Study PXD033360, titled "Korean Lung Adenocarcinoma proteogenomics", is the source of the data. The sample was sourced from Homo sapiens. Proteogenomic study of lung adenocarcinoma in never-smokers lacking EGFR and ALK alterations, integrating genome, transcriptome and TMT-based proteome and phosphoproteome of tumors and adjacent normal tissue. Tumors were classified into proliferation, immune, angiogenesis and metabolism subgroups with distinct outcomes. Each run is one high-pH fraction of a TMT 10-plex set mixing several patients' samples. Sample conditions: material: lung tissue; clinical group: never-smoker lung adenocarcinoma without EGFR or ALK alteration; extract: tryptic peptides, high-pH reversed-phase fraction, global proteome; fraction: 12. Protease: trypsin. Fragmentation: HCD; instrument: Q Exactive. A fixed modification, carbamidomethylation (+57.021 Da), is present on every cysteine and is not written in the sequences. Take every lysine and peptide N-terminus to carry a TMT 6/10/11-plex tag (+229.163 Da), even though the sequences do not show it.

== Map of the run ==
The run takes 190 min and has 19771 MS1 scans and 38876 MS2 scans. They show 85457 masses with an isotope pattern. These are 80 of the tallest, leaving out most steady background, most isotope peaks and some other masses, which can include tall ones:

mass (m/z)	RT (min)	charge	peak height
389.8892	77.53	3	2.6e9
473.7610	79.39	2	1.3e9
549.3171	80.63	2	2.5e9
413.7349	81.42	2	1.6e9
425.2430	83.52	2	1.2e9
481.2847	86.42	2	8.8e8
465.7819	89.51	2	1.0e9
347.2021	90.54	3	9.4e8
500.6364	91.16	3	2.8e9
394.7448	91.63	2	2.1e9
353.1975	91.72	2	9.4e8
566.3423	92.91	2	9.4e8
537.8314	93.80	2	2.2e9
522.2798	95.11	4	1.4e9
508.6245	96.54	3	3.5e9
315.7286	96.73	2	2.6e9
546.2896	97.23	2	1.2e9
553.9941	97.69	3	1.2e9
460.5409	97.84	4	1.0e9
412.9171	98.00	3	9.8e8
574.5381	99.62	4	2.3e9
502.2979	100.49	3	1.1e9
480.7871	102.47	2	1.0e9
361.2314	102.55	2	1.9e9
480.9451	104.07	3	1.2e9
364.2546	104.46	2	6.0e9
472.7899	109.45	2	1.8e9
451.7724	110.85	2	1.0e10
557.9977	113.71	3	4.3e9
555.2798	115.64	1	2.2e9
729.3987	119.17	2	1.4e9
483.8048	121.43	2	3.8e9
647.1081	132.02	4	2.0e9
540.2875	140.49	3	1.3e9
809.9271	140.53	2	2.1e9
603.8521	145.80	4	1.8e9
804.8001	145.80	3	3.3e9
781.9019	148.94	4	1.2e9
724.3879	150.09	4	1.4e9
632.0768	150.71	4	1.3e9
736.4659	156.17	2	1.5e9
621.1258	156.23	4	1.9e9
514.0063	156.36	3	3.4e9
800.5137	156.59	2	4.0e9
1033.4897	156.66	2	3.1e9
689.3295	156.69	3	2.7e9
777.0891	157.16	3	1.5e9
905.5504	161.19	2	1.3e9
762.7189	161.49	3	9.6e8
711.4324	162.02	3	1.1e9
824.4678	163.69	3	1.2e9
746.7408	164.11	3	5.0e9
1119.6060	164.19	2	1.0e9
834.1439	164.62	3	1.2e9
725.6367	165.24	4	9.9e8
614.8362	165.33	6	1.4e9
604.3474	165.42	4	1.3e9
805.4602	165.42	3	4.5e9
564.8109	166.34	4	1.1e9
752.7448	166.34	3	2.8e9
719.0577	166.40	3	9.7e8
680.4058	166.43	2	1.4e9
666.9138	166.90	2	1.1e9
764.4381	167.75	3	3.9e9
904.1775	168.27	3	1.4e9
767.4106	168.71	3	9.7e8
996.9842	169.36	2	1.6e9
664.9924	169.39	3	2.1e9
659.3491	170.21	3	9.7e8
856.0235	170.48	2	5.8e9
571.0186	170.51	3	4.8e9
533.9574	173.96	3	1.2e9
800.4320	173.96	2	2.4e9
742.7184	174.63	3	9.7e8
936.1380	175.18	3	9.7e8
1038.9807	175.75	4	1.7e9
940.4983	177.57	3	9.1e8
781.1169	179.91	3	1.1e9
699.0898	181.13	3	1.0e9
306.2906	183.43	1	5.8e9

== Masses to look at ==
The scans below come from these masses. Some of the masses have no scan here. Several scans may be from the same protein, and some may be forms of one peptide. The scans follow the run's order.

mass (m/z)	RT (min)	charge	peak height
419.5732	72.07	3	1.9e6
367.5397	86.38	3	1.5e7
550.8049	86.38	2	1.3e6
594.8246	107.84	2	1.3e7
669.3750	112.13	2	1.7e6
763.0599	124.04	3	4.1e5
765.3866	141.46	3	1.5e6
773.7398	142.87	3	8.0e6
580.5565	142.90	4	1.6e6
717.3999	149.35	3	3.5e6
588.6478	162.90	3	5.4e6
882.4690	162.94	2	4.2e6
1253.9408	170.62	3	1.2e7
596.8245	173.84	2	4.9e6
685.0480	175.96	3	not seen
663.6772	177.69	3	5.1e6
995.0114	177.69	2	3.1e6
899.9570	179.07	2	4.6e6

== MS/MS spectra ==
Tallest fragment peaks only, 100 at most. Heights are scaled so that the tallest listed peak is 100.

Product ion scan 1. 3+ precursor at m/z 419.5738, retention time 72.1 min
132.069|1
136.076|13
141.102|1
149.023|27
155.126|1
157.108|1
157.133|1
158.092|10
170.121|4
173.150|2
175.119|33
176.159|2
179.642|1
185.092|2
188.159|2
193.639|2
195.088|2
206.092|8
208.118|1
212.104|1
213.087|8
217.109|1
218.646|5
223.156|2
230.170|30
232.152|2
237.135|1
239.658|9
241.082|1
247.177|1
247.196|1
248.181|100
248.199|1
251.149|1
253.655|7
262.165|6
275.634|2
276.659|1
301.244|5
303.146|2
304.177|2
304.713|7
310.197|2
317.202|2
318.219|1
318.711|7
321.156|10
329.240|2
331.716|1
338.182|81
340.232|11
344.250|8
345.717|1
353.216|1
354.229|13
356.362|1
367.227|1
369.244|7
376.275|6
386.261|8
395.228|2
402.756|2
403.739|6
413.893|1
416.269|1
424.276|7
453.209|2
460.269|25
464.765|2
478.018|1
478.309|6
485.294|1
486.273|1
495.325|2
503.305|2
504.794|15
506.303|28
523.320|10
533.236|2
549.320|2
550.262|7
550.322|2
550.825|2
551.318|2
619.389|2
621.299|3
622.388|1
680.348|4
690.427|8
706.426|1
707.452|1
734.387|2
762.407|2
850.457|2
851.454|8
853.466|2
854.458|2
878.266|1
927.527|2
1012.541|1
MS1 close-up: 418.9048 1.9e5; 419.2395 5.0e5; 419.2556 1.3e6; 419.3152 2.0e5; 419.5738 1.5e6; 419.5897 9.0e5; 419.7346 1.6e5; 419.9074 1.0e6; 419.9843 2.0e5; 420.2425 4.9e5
Peak annotations: 338.182: y2 | 175.119: y1 | 230.170: tag ion | 506.303: b2-NH3 | 460.269: b6^2 | 136.076: imm Y | 354.229: b4^2 | 321.156: y2-NH3 | 158.092: y1-NH3 | 690.427: b4-NH3 | 213.087: int(PD) | 318.711: b3^2 | 253.655: b2-NH3^2 | 550.262: y4 | 621.299: y5 | 734.387: y6 | 275.634: y4^2 | 193.639: b1^2 | 310.197: b3-NH3^2 | 185.092: int(PD-CO) | 402.756: b5^2 | 619.389: b3-NH3 | 453.209: y3 | 533.236: y4-NH3 | 223.156: int(HL-CO) | 345.717: b4-NH3^2 | 707.452: b4 | 251.149: int(HL) | 157.108: y1-H2O
Candidates: {"RHLAPDYR": "secure, 99%"}
From: Glycine amidinotransferase, mitochondrial (GATM, P50440)

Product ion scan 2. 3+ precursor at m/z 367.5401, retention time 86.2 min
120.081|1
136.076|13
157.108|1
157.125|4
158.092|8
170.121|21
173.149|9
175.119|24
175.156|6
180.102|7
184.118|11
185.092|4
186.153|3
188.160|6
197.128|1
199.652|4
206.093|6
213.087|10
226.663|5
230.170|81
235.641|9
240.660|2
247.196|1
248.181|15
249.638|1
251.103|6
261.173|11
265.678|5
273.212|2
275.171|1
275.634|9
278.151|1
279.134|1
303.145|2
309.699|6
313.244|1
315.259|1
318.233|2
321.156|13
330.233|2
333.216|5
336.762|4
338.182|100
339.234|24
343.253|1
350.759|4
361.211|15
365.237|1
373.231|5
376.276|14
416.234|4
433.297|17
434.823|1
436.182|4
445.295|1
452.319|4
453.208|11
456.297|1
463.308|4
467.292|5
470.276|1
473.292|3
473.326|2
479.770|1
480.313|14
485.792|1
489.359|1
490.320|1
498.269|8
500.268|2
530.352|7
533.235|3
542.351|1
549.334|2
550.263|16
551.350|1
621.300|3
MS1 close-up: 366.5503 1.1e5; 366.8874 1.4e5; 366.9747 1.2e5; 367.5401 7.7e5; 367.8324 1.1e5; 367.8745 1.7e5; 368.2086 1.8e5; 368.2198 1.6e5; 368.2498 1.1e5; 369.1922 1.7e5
Against scan 1, this peptide measures about 156.10 Da lighter. The peaks in common include that scan's y1, y2, y3, y4, y4^2 and y5. Shifted by that mass, divided by the ion's charge: that scan's b3^2 to 240.660 (b2^2 here), b4 to 551.350 (b3 here).
Peak annotations: 338.182: y2 | 230.170: tag ion | 339.234: a1 | 175.119: y1 | 550.263: y4 | 480.313: b2 | 321.156: y2-NH3 | 136.076: imm Y | 453.208: y3 | 184.118: b1^2 | 213.087: int(PD) | 275.634: y4^2 | 158.092: y1-NH3 | 452.319: a2 | 185.092: int(PD-CO) | 436.182: y3-NH3 | 621.300: y5 | 533.235: y4-NH3 | 240.660: b2^2 | 551.350: b3 | 157.108: y1-H2O
Candidates: {"HLAPDYR": "secure, 99%"}
From: Glycine amidinotransferase, mitochondrial (GATM, P50440)

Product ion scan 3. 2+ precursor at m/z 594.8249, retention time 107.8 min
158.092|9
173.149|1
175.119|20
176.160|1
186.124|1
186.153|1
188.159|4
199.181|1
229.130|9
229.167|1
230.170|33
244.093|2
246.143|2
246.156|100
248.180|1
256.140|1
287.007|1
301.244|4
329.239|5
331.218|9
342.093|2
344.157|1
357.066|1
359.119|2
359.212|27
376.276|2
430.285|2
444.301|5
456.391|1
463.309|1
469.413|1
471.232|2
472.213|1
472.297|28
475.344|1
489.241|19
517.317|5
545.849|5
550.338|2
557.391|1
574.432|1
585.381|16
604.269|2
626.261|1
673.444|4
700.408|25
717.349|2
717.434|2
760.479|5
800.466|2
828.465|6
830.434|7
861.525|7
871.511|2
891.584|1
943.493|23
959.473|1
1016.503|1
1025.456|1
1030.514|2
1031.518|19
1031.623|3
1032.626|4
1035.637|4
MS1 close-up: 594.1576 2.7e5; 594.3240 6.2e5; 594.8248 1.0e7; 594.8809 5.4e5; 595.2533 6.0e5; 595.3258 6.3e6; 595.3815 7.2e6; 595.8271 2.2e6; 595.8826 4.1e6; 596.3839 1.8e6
Peak annotations: 246.156: y2 | 230.170: tag ion | 472.297: b2 | 359.212: b1 | 700.408: b4 | 943.493: b6 | 175.119: y1 | 489.241: y4 | 585.381: b3 | 229.130: y2-NH3 | 158.092: y1-NH3 | 331.218: a1 | 830.434: y7 | 828.465: b5 | 444.301: a2 | 244.093: int(DQ) | 471.232: y4-H2O | 604.269: y5 | 800.466: a5 | 717.349: y6 | 359.119: int(DQD) | 344.157: y3-NH3 | 557.391: a3 | 472.213: y4-NH3
Candidates: {"ELIDQDAR": "secure, 99%"}
From: Annexin A2 (ANXA2, P07355)

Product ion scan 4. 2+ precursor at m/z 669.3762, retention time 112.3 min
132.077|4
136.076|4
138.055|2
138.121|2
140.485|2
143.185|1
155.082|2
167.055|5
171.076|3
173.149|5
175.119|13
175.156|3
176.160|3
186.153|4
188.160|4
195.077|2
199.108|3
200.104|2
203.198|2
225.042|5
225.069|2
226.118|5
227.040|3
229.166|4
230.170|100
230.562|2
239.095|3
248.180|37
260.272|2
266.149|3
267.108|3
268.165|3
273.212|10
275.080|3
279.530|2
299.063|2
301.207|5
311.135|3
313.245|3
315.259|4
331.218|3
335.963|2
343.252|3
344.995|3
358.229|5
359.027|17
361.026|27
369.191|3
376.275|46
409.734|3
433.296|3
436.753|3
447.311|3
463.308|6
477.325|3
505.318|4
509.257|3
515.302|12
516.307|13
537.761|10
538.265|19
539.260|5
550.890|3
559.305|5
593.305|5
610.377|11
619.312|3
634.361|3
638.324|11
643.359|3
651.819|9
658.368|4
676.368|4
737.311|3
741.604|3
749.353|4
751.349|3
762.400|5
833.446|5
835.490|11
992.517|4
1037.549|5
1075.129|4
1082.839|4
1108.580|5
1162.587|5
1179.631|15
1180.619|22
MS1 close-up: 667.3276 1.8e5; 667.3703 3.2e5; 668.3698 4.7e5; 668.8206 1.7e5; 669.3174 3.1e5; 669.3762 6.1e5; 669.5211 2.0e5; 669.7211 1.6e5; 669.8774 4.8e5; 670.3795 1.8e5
Peak annotations: 230.170: tag ion | 376.275: y1 | 273.212: a1 | 301.207: b1 | 358.229: b2 | 762.400: b6 | 1037.549: y8 | 505.318: y2
Candidates: {"AGFGAEAEK": "uncertain, 60%"}
From: Serine/threonine-protein kinase TAO2 (TAOK2, Q9UL54), if the peptide is right

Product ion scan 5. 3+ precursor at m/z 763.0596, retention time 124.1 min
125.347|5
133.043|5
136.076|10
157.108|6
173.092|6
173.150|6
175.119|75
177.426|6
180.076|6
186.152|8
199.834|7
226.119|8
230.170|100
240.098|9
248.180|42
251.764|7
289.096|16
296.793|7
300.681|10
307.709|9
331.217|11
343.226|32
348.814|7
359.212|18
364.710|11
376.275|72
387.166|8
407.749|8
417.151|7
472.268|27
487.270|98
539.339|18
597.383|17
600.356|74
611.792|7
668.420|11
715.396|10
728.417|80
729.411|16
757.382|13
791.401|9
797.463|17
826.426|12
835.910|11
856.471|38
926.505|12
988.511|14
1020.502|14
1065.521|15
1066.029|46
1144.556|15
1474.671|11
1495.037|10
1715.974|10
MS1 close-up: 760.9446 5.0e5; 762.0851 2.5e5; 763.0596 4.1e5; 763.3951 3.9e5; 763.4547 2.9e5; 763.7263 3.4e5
Peak annotations: 230.170: tag ion | 487.270: b2 | 728.417: b4 | 175.119: y1 | 600.356: b3 | 856.471: b5 | 343.226: y6^2 | 472.268: y8^2 | 359.212: b1 | 797.463: y7-NH3 | 597.383: y5-NH3 | 289.096: int(QC) | 1144.556: b7 | 757.382: precursor-NH3^3 | 926.505: y8-NH3 | 668.420: y6-NH3 | 331.217: y2 | 307.709: y5^2 | 407.749: y7^2 | 417.151: int(QQC) | 157.108: y1-H2O | 133.043: imm C(cam)
Candidates: {"EQLQQCQAEEEAGLLRR": "secure, 99%"}
From: Serine/threonine-protein kinase TAO2 (TAOK2, Q9UL54)

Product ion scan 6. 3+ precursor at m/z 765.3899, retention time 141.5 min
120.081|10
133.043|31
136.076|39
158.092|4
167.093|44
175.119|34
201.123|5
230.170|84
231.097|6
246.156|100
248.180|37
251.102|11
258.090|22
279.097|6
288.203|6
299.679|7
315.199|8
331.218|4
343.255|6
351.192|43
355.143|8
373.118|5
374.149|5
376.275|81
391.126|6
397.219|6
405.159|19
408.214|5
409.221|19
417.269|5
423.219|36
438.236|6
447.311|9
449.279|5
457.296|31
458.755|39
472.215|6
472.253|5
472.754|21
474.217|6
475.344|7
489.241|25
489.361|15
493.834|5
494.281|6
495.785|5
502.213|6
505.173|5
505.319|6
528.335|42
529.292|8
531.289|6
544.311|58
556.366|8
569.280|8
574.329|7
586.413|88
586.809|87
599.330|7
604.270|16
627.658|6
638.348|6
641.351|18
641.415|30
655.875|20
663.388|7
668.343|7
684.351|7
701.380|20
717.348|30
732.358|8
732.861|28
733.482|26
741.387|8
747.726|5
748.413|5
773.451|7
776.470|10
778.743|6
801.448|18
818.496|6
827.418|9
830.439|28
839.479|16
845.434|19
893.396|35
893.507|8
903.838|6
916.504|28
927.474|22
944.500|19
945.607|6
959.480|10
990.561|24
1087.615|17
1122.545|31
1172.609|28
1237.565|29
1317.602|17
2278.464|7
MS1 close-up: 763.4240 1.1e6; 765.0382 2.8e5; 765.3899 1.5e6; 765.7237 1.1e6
Compared with scan 3, this peptide measures about 1105.51 Da heavier. Shared peaks include scan 3's y1, y2, y4, y5, y6 and y7.
Peak annotations: 246.156: y2 | 586.809: b9^2 | 230.170: tag ion | 351.192: b4^2 | 136.076: imm Y | 423.219: b6^2 | 175.119: y1 | 1122.545: y9 | 717.348: y6 | 1237.565: y10 | 830.439: y7 | 732.861: b11^2 | 1172.609: b9 | 916.504: a7 | 489.241: y4 | 927.474: b7-NH3 | 472.754: b7^2 | 701.380: b4 | 944.500: b7 | 845.434: b6 | 604.270: y5 | 959.480: y8 | 827.418: b6-H2O | 529.292: b8^2 | 684.351: b4-NH3 | 668.343: b10^2 | 472.215: y4-NH3 | 158.092: y1-NH3
Candidates: {"RAEDGSVIDYELIDQDAR": "secure, 99%"}
From: Annexin A2 (ANXA2, P07355)

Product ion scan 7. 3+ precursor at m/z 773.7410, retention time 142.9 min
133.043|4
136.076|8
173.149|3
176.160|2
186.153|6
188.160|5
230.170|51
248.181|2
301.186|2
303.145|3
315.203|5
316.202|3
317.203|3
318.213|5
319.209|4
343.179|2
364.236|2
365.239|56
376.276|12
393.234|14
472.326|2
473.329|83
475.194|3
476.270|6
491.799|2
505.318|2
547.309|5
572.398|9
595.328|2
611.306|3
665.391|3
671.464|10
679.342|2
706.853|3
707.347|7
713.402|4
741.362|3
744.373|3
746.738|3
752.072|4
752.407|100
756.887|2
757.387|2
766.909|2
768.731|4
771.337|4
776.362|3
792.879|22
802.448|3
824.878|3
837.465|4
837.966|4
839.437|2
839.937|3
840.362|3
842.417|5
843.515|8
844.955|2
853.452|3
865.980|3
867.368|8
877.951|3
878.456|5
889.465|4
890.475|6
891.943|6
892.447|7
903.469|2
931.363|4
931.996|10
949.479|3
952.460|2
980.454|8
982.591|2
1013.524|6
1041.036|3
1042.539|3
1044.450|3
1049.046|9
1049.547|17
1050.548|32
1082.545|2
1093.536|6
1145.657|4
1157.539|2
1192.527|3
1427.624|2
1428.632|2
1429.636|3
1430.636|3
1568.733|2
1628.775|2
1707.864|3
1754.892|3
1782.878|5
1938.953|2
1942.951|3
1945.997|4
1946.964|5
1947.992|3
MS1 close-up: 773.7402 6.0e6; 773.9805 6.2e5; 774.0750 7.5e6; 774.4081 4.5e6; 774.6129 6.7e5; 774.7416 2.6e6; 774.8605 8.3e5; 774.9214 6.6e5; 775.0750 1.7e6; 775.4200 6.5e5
Peak annotations: 752.407: precursor-CH4SO^3 | 473.329: y2 | 365.239: a1 | 230.170: tag ion | 393.234: b1 | 376.276: y1 | 671.464: y4 | 572.398: y3 | 980.454: b6-CH4SO | 843.515: y6 | 867.368: b5-CH4SO | 136.076: imm Y | 1093.536: b7-CH4SO | 890.475: y13^2 | 476.270: b2-CH4SO | 1782.878: b13-CH4SO | 547.309: b3-CH4SO | 1145.657: y8-NH3 | 133.043: imm C(cam) | 771.337: b4 | 931.363: b5 | 824.878: b11^2 | 1044.450: b6 | 611.306: b3 | 1157.539: b7 | 982.591: y7-NH3 | 491.799: y7-NH3^2
Candidates: {"YM(ox)ACCLLYRGDVVPK": "secure, 99%"}
From: Tubulin alpha-1A chain (TUBA1A, Q71U36) (or a close relative)

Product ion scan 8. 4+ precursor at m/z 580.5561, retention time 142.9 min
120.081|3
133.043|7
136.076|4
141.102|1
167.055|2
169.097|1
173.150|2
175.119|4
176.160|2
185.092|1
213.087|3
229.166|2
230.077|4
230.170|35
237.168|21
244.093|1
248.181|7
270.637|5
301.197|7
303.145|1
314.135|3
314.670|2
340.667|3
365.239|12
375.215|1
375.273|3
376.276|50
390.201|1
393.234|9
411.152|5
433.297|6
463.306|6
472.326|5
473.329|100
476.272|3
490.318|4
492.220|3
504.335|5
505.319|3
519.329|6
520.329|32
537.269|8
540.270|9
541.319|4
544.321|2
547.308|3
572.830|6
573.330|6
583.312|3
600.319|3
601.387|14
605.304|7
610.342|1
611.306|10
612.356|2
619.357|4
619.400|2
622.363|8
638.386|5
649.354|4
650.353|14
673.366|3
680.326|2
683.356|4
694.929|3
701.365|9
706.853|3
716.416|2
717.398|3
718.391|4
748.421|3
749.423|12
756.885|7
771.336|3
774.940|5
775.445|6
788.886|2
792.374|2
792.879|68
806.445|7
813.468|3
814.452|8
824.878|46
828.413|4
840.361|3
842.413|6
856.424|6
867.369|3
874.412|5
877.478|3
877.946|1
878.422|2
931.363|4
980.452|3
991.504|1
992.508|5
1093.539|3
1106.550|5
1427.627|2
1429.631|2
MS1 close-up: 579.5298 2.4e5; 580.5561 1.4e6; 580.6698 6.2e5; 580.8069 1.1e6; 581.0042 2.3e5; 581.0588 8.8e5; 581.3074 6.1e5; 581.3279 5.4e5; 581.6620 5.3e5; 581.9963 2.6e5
The same neutral mass as scan 7, at another charge and at about the same time. The peaks in common include scan 7's b1, b3, b4, b5, b11^2, y1 and y2.
Peak annotations: 473.329: y2 | 376.276: y1 | 824.878: b11^2 | 230.170: tag ion | 237.168: y2^2 | 365.239: a1 | 611.306: b3 | 393.234: b1 | 540.270: b2 | 133.043: imm C(cam) | 573.330: y8-NH3^2 | 775.445: y11^2 iso1 | 638.386: y9^2 | 774.940: y11^2 | 874.412: b12^2 | 931.363: b5 | 136.076: imm Y | 771.336: b4 | 867.369: b5-CH4SO | 492.220: int(YRGD) | 1093.539: b7-CH4SO | 694.929: y10^2 | 547.308: b3-CH4SO | 583.312: a3 | 980.452: b6-CH4SO | 476.272: b2-CH4SO
Candidates: {"YM(ox)ACCLLYRGDVVPK": "secure, 99%"}
From: Tubulin alpha-1A chain (TUBA1A, Q71U36) (or a close relative)

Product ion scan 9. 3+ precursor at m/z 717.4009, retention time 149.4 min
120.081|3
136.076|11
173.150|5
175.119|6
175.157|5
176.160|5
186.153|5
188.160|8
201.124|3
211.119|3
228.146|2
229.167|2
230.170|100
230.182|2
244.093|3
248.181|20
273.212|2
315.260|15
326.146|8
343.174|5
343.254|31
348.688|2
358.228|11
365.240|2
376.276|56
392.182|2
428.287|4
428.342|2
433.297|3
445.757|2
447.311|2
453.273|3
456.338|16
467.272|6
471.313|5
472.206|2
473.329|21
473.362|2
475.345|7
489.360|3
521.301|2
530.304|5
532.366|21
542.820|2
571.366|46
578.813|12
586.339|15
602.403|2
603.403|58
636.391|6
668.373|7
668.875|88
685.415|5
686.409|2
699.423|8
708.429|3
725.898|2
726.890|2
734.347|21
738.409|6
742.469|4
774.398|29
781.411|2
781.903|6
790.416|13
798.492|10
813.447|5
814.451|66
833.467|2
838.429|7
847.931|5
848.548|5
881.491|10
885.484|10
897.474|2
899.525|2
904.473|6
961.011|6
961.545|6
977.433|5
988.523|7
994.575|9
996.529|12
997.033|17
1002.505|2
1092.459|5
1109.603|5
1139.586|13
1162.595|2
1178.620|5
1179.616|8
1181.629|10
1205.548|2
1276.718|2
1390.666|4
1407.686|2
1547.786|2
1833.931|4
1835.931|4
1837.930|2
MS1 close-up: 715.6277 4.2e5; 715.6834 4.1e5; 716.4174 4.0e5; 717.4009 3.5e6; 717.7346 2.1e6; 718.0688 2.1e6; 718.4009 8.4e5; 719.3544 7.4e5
Peak annotations: 230.170: tag ion | 668.875: y10^2 | 814.451: b5 | 603.403: y4 | 376.276: y1 | 571.366: b3 | 343.254: b1 | 774.398: b11^2 | 532.366: y3 | 456.338: b2 | 315.260: a1 | 1139.586: b8-NH3 | 790.416: y12^2 | 578.813: b8^2 | 136.076: imm Y | 885.484: b6 | 881.491: y6 | 994.575: y7 | 699.423: b4 | 838.429: b13^2 | 475.345: y2 | 781.903: y12-NH3^2 | 904.473: y14^2 | 847.931: y13^2 | 1109.603: y8 | 343.174: int(DAR) | 244.093: int(DQ) | 781.411: y12-H2O^2 | 228.146: int(AR) | 1547.786: b11 | 428.342: a2 | 521.301: b7^2 | 392.182: int(DLY) | 472.206: int(IDQD)
Candidates: {"LIDQDARDLYDAGVK": "secure, 99%"}
From: Annexin A2 (ANXA2, P07355)

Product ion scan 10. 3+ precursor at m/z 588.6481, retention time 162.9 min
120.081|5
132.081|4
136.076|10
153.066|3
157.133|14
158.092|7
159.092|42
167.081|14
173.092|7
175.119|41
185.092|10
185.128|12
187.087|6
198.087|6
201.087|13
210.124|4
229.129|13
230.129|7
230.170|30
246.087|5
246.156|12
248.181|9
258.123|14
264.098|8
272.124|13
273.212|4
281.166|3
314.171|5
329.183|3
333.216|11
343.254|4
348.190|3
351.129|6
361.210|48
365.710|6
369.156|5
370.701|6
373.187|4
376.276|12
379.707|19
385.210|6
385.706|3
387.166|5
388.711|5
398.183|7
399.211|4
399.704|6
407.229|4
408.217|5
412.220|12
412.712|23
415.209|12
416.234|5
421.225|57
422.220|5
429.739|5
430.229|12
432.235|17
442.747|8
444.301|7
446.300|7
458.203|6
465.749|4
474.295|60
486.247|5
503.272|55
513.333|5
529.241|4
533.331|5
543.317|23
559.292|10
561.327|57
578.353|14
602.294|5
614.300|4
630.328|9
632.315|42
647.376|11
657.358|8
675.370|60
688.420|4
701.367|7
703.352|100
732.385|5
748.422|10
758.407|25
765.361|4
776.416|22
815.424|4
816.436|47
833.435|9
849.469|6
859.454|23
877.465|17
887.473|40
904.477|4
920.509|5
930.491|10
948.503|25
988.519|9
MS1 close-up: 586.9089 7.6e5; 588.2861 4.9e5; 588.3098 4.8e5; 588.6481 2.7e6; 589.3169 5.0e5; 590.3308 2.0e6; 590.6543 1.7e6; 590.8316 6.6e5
Peak annotations: 703.352: y6 | 675.370: b4 | 474.295: b2 | 561.327: b3 | 503.272: y4 | 361.210: b1 | 816.436: y7 | 159.092: imm W | 632.315: y5 | 175.119: y1 | 887.473: y8 | 230.170: tag ion | 758.407: b5-H2O | 948.503: b7 | 543.317: b3-H2O | 859.454: b6-H2O | 776.416: b5 | 877.465: b6 | 432.235: y3 | 157.133: int(AI-CO) | 258.123: int(AW) | 201.087: int(AE) | 272.124: int(AEA) | 229.129: y2-NH3 | 246.156: y2 | 415.209: y3-NH3 | 185.128: int(AI) | 647.376: a4 | 333.216: a1 | 748.422: a5 | 930.491: b7-H2O | 988.519: y9 | 657.358: b4-H2O | 446.300: a2 | 230.129: int(AW-CO) | 173.092: int(TA) | 158.092: y1-NH3 | 849.469: a6 | 458.203: int(AEAW) | 385.210: int(AIAE) | 387.166: int(EAW) | 486.247: y4-NH3 | 314.171: int(IAE) | 920.509: a7 | 369.156: int(EAW-H2O) | 533.331: a3 | 614.300: y5-H2O
Candidates: {"MLSNTTAIAEAWAR": "secure, 99%"}
From: Tubulin alpha-1A chain (TUBA1A, Q71U36) (or a close relative)

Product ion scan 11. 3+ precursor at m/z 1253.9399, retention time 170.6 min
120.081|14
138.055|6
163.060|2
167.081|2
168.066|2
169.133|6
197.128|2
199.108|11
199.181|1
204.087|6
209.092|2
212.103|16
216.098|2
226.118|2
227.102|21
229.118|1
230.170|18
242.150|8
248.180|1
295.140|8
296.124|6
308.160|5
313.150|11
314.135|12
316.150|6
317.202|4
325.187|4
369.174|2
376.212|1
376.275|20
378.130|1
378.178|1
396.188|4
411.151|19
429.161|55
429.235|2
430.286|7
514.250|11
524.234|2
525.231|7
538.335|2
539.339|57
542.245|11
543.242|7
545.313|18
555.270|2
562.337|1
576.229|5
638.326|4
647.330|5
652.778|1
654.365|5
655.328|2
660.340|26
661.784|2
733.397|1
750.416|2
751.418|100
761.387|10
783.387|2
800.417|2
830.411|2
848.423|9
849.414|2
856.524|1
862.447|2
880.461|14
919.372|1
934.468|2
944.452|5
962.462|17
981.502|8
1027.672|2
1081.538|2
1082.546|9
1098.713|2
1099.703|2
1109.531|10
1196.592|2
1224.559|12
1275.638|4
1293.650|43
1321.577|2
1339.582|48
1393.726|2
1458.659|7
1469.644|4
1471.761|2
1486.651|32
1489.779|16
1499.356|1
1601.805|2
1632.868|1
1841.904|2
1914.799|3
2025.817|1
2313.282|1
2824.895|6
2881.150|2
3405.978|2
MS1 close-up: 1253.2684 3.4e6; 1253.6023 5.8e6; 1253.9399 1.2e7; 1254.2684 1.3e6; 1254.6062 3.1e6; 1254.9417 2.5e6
Peak annotations: 751.418: y4 | 539.339: y2 | 429.161: int(PESD) | 1339.582: b10 | 1293.650: y9 | 1486.651: b11 | 660.340: b4 | 227.102: int(PE) | 376.275: y1 | 545.313: b3 | 230.170: tag ion | 962.462: b7 | 212.103: int(PN) | 1489.779: y11 | 880.461: y5 | 120.081: imm F | 314.135: int(PES) | 1224.559: b9 | 313.150: int(PNT) | 542.245: int(PESDI) | 199.108: int(PE-CO) | 761.387: b5 | 1109.531: b8 | 848.423: b6 | 1082.546: y7 | 242.150: int(LQ) | 981.502: y6 | 295.140: int(PNT-H2O) | 543.242: int(PNTTE) | 1458.659: a11 | 430.286: b2 | 169.133: int(PV-CO) | 316.150: int(SDI) | 296.124: int(PES-H2O) | 647.330: y9^2 | 944.452: b7-H2O | 654.365: y3 | 317.202: b1 | 325.187: int(QPV) | 638.326: y9-H2O^2 | 1275.638: y9-H2O | 1914.799: b15 | 1196.592: y8 | 1081.538: a8 | 830.411: b6-H2O | 862.447: y5-H2O | 934.468: a7 | 1321.577: b10-H2O | 209.092: int(PE-H2O) | 197.128: int(PV) | 800.417: y12-H2O^2 | 216.098: int(NT) | 226.118: int(QP) | 655.328: int(PESDIL) | 1471.761: y11-H2O | 429.235: int(SDIL) | 376.212: y4^2 | 229.118: int(ID) | 733.397: a5 | 378.130: int(FDD)
Candidates: {"SIDDTSNFDDFPESDILQPVPNTTEPDYK with an M+2 precursor": "secure, 98%"}
From: Serine/threonine-protein kinase 38-like (STK38L, Q9Y2H1)

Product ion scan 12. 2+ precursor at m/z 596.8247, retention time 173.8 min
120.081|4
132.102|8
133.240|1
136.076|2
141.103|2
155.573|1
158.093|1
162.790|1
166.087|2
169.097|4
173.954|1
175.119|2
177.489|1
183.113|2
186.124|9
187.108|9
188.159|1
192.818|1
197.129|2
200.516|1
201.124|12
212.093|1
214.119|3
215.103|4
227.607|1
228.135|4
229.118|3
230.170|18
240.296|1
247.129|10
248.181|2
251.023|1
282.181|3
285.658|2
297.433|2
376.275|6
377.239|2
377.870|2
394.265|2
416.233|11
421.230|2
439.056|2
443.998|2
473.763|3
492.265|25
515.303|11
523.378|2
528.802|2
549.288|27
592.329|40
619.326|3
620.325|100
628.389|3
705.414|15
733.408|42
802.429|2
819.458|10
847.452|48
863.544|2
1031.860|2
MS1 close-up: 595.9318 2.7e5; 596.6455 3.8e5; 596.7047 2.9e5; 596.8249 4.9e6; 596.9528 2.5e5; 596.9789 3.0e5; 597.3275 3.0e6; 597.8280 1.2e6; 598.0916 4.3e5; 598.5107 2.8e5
Peak annotations: 620.325: b4 | 847.452: b6 | 733.408: b5 | 592.329: a4 | 549.288: b3 | 492.265: b2 | 230.170: tag ion | 705.414: a5 | 819.458: a6 | 247.129: y2 | 186.124: int(NV-CO) | 187.108: int(VD-CO) | 132.102: y1 | 120.081: imm F | 228.135: int(LN) | 215.103: int(VD) | 214.119: int(NV) | 229.118: y2-H2O | 377.239: b1
Candidates: {"FDGALNVDL": "secure, 99%"}
From: Tubulin alpha-1A chain (TUBA1A, Q71U36) (or a close relative)

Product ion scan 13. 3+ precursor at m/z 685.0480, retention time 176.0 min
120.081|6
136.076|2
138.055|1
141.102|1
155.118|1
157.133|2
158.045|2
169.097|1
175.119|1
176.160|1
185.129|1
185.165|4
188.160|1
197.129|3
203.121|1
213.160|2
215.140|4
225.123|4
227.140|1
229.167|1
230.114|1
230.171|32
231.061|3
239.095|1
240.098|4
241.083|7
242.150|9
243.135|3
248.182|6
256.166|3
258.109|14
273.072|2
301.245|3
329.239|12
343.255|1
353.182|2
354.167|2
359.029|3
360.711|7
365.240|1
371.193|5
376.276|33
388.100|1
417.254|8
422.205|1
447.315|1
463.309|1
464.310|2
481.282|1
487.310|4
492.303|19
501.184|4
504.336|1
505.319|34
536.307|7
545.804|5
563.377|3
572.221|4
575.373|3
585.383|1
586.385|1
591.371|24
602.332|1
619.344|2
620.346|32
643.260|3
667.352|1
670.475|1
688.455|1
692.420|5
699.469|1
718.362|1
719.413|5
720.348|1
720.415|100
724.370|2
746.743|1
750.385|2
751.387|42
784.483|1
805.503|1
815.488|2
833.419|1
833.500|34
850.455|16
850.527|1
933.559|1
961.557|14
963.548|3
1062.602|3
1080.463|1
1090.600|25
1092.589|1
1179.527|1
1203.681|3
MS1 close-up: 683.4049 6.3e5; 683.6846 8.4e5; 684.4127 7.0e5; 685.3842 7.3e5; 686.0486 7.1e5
Peak annotations: 720.415: b4 | 751.387: y4 | 505.319: y2 | 833.500: b5 | 376.276: y1 | 230.171: tag ion | 620.346: y3 | 1090.600: b7 | 591.371: b3 | 492.303: b2 | 850.455: y5 | 961.557: b6 | 258.109: int(QE) | 329.239: b1 | 242.150: int(LQ) | 692.420: a4 | 371.193: int(ELQ) | 215.140: int(EL-CO) | 487.310: y2-H2O | 185.165: int(LV-CO) | 240.098: int(QE-H2O) | 225.123: int(EL-H2O) | 1203.681: b8 | 243.135: int(EL) | 563.377: a3 | 301.245: a1 | 963.548: y6 | 1062.602: a7 | 136.076: imm Y | 815.488: b5-H2O | 213.160: int(LV) | 464.310: a2 | 353.182: int(ELQ-H2O) | 933.559: a6 | 230.114: int(QE-CO) | 602.332: y3-H2O | 1092.589: y7 | 805.503: a5
Candidates: {"VYVELQELVMDEK": "secure, 99%"}
From: Band 3 anion transport protein (SLC4A1, P02730)

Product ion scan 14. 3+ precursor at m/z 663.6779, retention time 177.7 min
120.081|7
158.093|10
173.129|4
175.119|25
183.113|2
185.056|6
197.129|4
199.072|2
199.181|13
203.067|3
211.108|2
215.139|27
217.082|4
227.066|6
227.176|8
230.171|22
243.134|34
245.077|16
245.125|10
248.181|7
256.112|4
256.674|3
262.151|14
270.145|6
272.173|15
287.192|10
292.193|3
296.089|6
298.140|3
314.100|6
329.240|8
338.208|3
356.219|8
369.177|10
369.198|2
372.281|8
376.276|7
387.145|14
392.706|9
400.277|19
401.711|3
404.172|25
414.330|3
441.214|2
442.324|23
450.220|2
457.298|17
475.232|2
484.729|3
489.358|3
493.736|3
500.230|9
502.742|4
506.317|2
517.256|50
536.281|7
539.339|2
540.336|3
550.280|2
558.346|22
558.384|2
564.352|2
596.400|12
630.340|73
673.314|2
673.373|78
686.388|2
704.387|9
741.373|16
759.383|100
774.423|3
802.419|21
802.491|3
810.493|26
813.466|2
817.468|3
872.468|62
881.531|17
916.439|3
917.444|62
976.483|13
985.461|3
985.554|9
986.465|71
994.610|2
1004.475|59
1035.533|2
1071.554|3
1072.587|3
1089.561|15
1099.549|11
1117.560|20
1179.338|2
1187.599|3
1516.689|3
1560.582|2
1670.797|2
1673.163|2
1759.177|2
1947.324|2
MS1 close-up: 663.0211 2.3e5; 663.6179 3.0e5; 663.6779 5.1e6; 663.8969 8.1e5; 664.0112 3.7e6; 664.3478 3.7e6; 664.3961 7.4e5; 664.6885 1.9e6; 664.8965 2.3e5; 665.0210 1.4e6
Peak annotations: 759.383: y6 | 673.373: b5 | 630.340: y5 | 986.465: b8-H2O | 872.468: y7 | 917.444: b7 | 1004.475: b8 | 517.256: y4 | 243.134: int(IE) | 215.139: int(IE-CO) | 175.119: y1 | 404.172: y3 | 558.346: b4 | 230.171: tag ion | 802.419: b6 | 1117.560: b9 | 400.277: b2 | 457.298: b3 | 245.077: int(DE) | 741.373: y6-H2O | 1089.561: a9 | 387.145: y3-NH3 | 199.181: int(LI-CO) | 976.483: a8 | 1099.549: b9-H2O | 287.192: b1 | 158.093: y1-NH3 | 985.554: y8 | 500.230: y4-NH3 | 356.219: int(LIE) | 372.281: a2 | 227.176: int(LI) | 185.056: int(DS-H2O) | 227.066: int(DE-H2O) | 217.082: int(TD) | 338.208: int(LIE-H2O) | 203.067: int(DS) | 774.423: a6 | 540.336: b4-H2O | 1072.587: y9 | 199.072: int(TD-H2O)
Candidates: {"GLGTDEDSLIEIICS(-h2o)R": "probable, 90%"}
From: Annexin A2 (ANXA2, P07355) (or a close relative)

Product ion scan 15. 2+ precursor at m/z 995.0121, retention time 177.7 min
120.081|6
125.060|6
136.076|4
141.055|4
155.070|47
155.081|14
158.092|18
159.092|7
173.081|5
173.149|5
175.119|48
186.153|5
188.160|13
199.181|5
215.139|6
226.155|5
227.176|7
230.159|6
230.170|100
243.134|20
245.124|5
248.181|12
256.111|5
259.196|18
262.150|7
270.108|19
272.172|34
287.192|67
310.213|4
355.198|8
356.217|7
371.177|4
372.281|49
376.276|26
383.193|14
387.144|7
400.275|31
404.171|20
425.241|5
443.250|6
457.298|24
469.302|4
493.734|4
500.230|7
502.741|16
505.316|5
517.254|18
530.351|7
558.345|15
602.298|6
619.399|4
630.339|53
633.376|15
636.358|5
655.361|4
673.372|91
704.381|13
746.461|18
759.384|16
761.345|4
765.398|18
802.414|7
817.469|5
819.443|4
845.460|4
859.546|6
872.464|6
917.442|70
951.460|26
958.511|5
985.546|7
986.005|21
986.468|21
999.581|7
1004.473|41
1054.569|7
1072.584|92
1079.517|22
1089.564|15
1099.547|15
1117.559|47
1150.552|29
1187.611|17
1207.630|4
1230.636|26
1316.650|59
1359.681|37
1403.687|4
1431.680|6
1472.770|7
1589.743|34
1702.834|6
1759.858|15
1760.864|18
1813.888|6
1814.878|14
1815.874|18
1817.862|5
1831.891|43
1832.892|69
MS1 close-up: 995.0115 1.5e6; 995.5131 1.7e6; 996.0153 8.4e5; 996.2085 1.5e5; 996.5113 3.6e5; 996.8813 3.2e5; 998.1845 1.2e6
Same neutral mass as scan 14, in a different charge state and at about the same time. Shared peaks include that scan's y1, y3, y4, y5, y6, y7, y8 and y9.
Peak annotations: 230.170: tag ion | 1072.584: y9 | 673.372: b5 | 917.442: b7 | 287.192: b1 | 1316.650: y11 | 630.339: y5 | 372.281: a2 | 175.119: y1 | 1117.559: b9 | 1004.473: b8 | 1359.681: b11 | 1589.743: y14 | 400.275: b2 | 1230.636: b10 | 457.298: b3 | 986.468: b8-H2O | 986.005: precursor-H2O^2 | 243.134: int(IE) | 404.171: y3 | 158.092: y1-NH3 | 517.254: y4 | 259.196: a1 | 1187.611: y10 | 759.384: y6 | 1089.564: a9 | 558.345: b4 | 1099.547: b9-H2O | 530.351: a4 | 387.144: y3-NH3 | 500.230: y4-NH3 | 227.176: int(LI) | 802.414: b6 | 356.217: int(LIE) | 1472.770: b12 | 985.546: y8 | 1054.569: y9-H2O | 872.464: y7 | 215.139: int(IE-CO) | 1702.834: y15 | 1431.680: y12 | 443.250: int(SLIE) | 199.181: int(LI-CO) | 655.361: b5-H2O | 469.302: int(LIEI)
Candidates: {"GLGTDEDSLIEIICS(-h2o)R": "probable, 90%"}
From: Annexin A2 (ANXA2, P07355) (or a close relative)

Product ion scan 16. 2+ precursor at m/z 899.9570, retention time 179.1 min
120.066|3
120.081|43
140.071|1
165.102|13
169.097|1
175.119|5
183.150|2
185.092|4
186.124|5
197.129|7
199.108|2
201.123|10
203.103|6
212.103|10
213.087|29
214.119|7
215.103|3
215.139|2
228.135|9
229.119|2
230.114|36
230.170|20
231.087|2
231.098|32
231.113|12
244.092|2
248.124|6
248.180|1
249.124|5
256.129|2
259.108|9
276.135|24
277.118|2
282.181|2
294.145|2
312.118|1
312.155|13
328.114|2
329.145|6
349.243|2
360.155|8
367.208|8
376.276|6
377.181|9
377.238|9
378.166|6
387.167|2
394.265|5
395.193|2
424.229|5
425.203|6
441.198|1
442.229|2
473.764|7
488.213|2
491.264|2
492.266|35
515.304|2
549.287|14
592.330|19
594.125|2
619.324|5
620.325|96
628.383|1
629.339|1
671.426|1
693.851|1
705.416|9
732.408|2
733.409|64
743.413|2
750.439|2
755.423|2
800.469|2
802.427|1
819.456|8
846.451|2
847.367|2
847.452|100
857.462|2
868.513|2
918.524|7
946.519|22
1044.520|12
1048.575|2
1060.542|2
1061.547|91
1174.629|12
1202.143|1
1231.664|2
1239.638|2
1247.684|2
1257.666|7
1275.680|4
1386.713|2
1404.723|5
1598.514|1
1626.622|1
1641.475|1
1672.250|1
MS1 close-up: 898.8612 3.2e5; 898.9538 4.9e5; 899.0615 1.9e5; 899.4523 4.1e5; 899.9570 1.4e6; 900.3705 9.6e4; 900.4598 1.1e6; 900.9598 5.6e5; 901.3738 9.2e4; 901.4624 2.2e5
Relative to scan 12, this peptide measures about 606.26 Da heavier. Recurring here: that scan's b1, b2, b3, b4, b5 and b6.
Peak annotations: 847.452: b6 | 620.325: b4 | 1061.547: b8 | 733.409: b5 | 120.081: imm F | 230.114: y2-H2O | 492.266: b2 | 231.098: y2-NH3 | 276.135: int(FQ) | 946.519: b7 | 230.170: tag ion | 592.330: a4 | 549.287: b3 | 1044.520: b8-NH3 | 1174.629: b9 | 201.123: int(DL-CO) | 705.416: a5 | 259.108: int(EF-H2O) | 228.135: int(LN) | 377.238: b1 | 377.181: y3-H2O | 819.456: a6 | 918.524: a7 | 197.129: int(LT-H2O) | 214.119: int(NV) | 1257.666: b10-H2O | 378.166: y3-NH3 | 329.145: int(NVD) | 248.124: y2 | 186.124: int(NV-CO) | 249.124: int(EF-CO) | 1404.723: b11 | 1275.680: b10 | 120.066: y1 | 215.103: int(VD) | 349.243: a1 | 1247.684: a10 | 215.139: int(LT) | 395.193: y3 | 229.119: int(DL) | 277.118: int(EF) | 442.229: int(LNVD) | 244.092: int(DGA) | 1386.713: b11-H2O
Candidates: {"FDGALNVDLTEFQT": "secure, 99%"}
From: Tubulin alpha-1A chain (TUBA1A, Q71U36) (or a close relative)

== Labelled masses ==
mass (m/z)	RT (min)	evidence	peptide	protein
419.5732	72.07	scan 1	RHLAPDYR	GATM
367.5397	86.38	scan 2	HLAPDYR	GATM
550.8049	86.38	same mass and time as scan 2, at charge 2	HLAPDYR	GATM
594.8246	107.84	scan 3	ELIDQDAR	ANXA2
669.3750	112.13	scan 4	AGFGAEAEK (uncertain)	TAOK2, if the peptide is right
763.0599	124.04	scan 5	EQLQQCQAEEEAGLLRR	TAOK2
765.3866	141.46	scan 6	RAEDGSVIDYELIDQDAR	ANXA2
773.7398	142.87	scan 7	YM(ox)ACCLLYRGDVVPK	TUBA1A (or a close relative)
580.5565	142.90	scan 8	YM(ox)ACCLLYRGDVVPK	TUBA1A (or a close relative)
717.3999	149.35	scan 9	LIDQDARDLYDAGVK	ANXA2
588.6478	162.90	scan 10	MLSNTTAIAEAWAR	TUBA1A (or a close relative)
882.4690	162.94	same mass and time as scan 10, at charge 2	MLSNTTAIAEAWAR	TUBA1A (or a close relative)
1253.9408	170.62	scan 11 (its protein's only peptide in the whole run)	SIDDTSNFDDFPESDILQPVPNTTEPDYK with an M+2 precursor	STK38L (rests on one peptide)
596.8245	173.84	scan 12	FDGALNVDL	TUBA1A (or a close relative)
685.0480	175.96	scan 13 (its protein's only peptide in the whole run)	VYVELQELVMDEK	SLC4A1 (rests on one peptide)
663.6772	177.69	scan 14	GLGTDEDSLIEIICS(-h2o)R	ANXA2 (or a close relative)
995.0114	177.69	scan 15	GLGTDEDSLIEIICS(-h2o)R	ANXA2 (or a close relative)
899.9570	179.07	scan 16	FDGALNVDLTEFQT	TUBA1A (or a close relative)

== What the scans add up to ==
- Scans 1 and 2: 2 peptides of Glycine amidinotransferase, mitochondrial (GATM, P50440). These scans cover residues 283-290 of its 423 residues.
- Scans 3, 6, 9, 14 and 15: 4 peptides of Annexin A2 (ANXA2, P07355). These scans cover residues 120-135 and 179-204 of its 339 residues. 1 of the peptides could also come from a close relative.
- Scans 7, 8, 10, 12 and 16: 4 peptides of Tubulin alpha-1A chain (TUBA1A, Q71U36). These scans cover residues 244-257, 312-326 and 377-390 of its 451 residues. Each could also come from a close relative.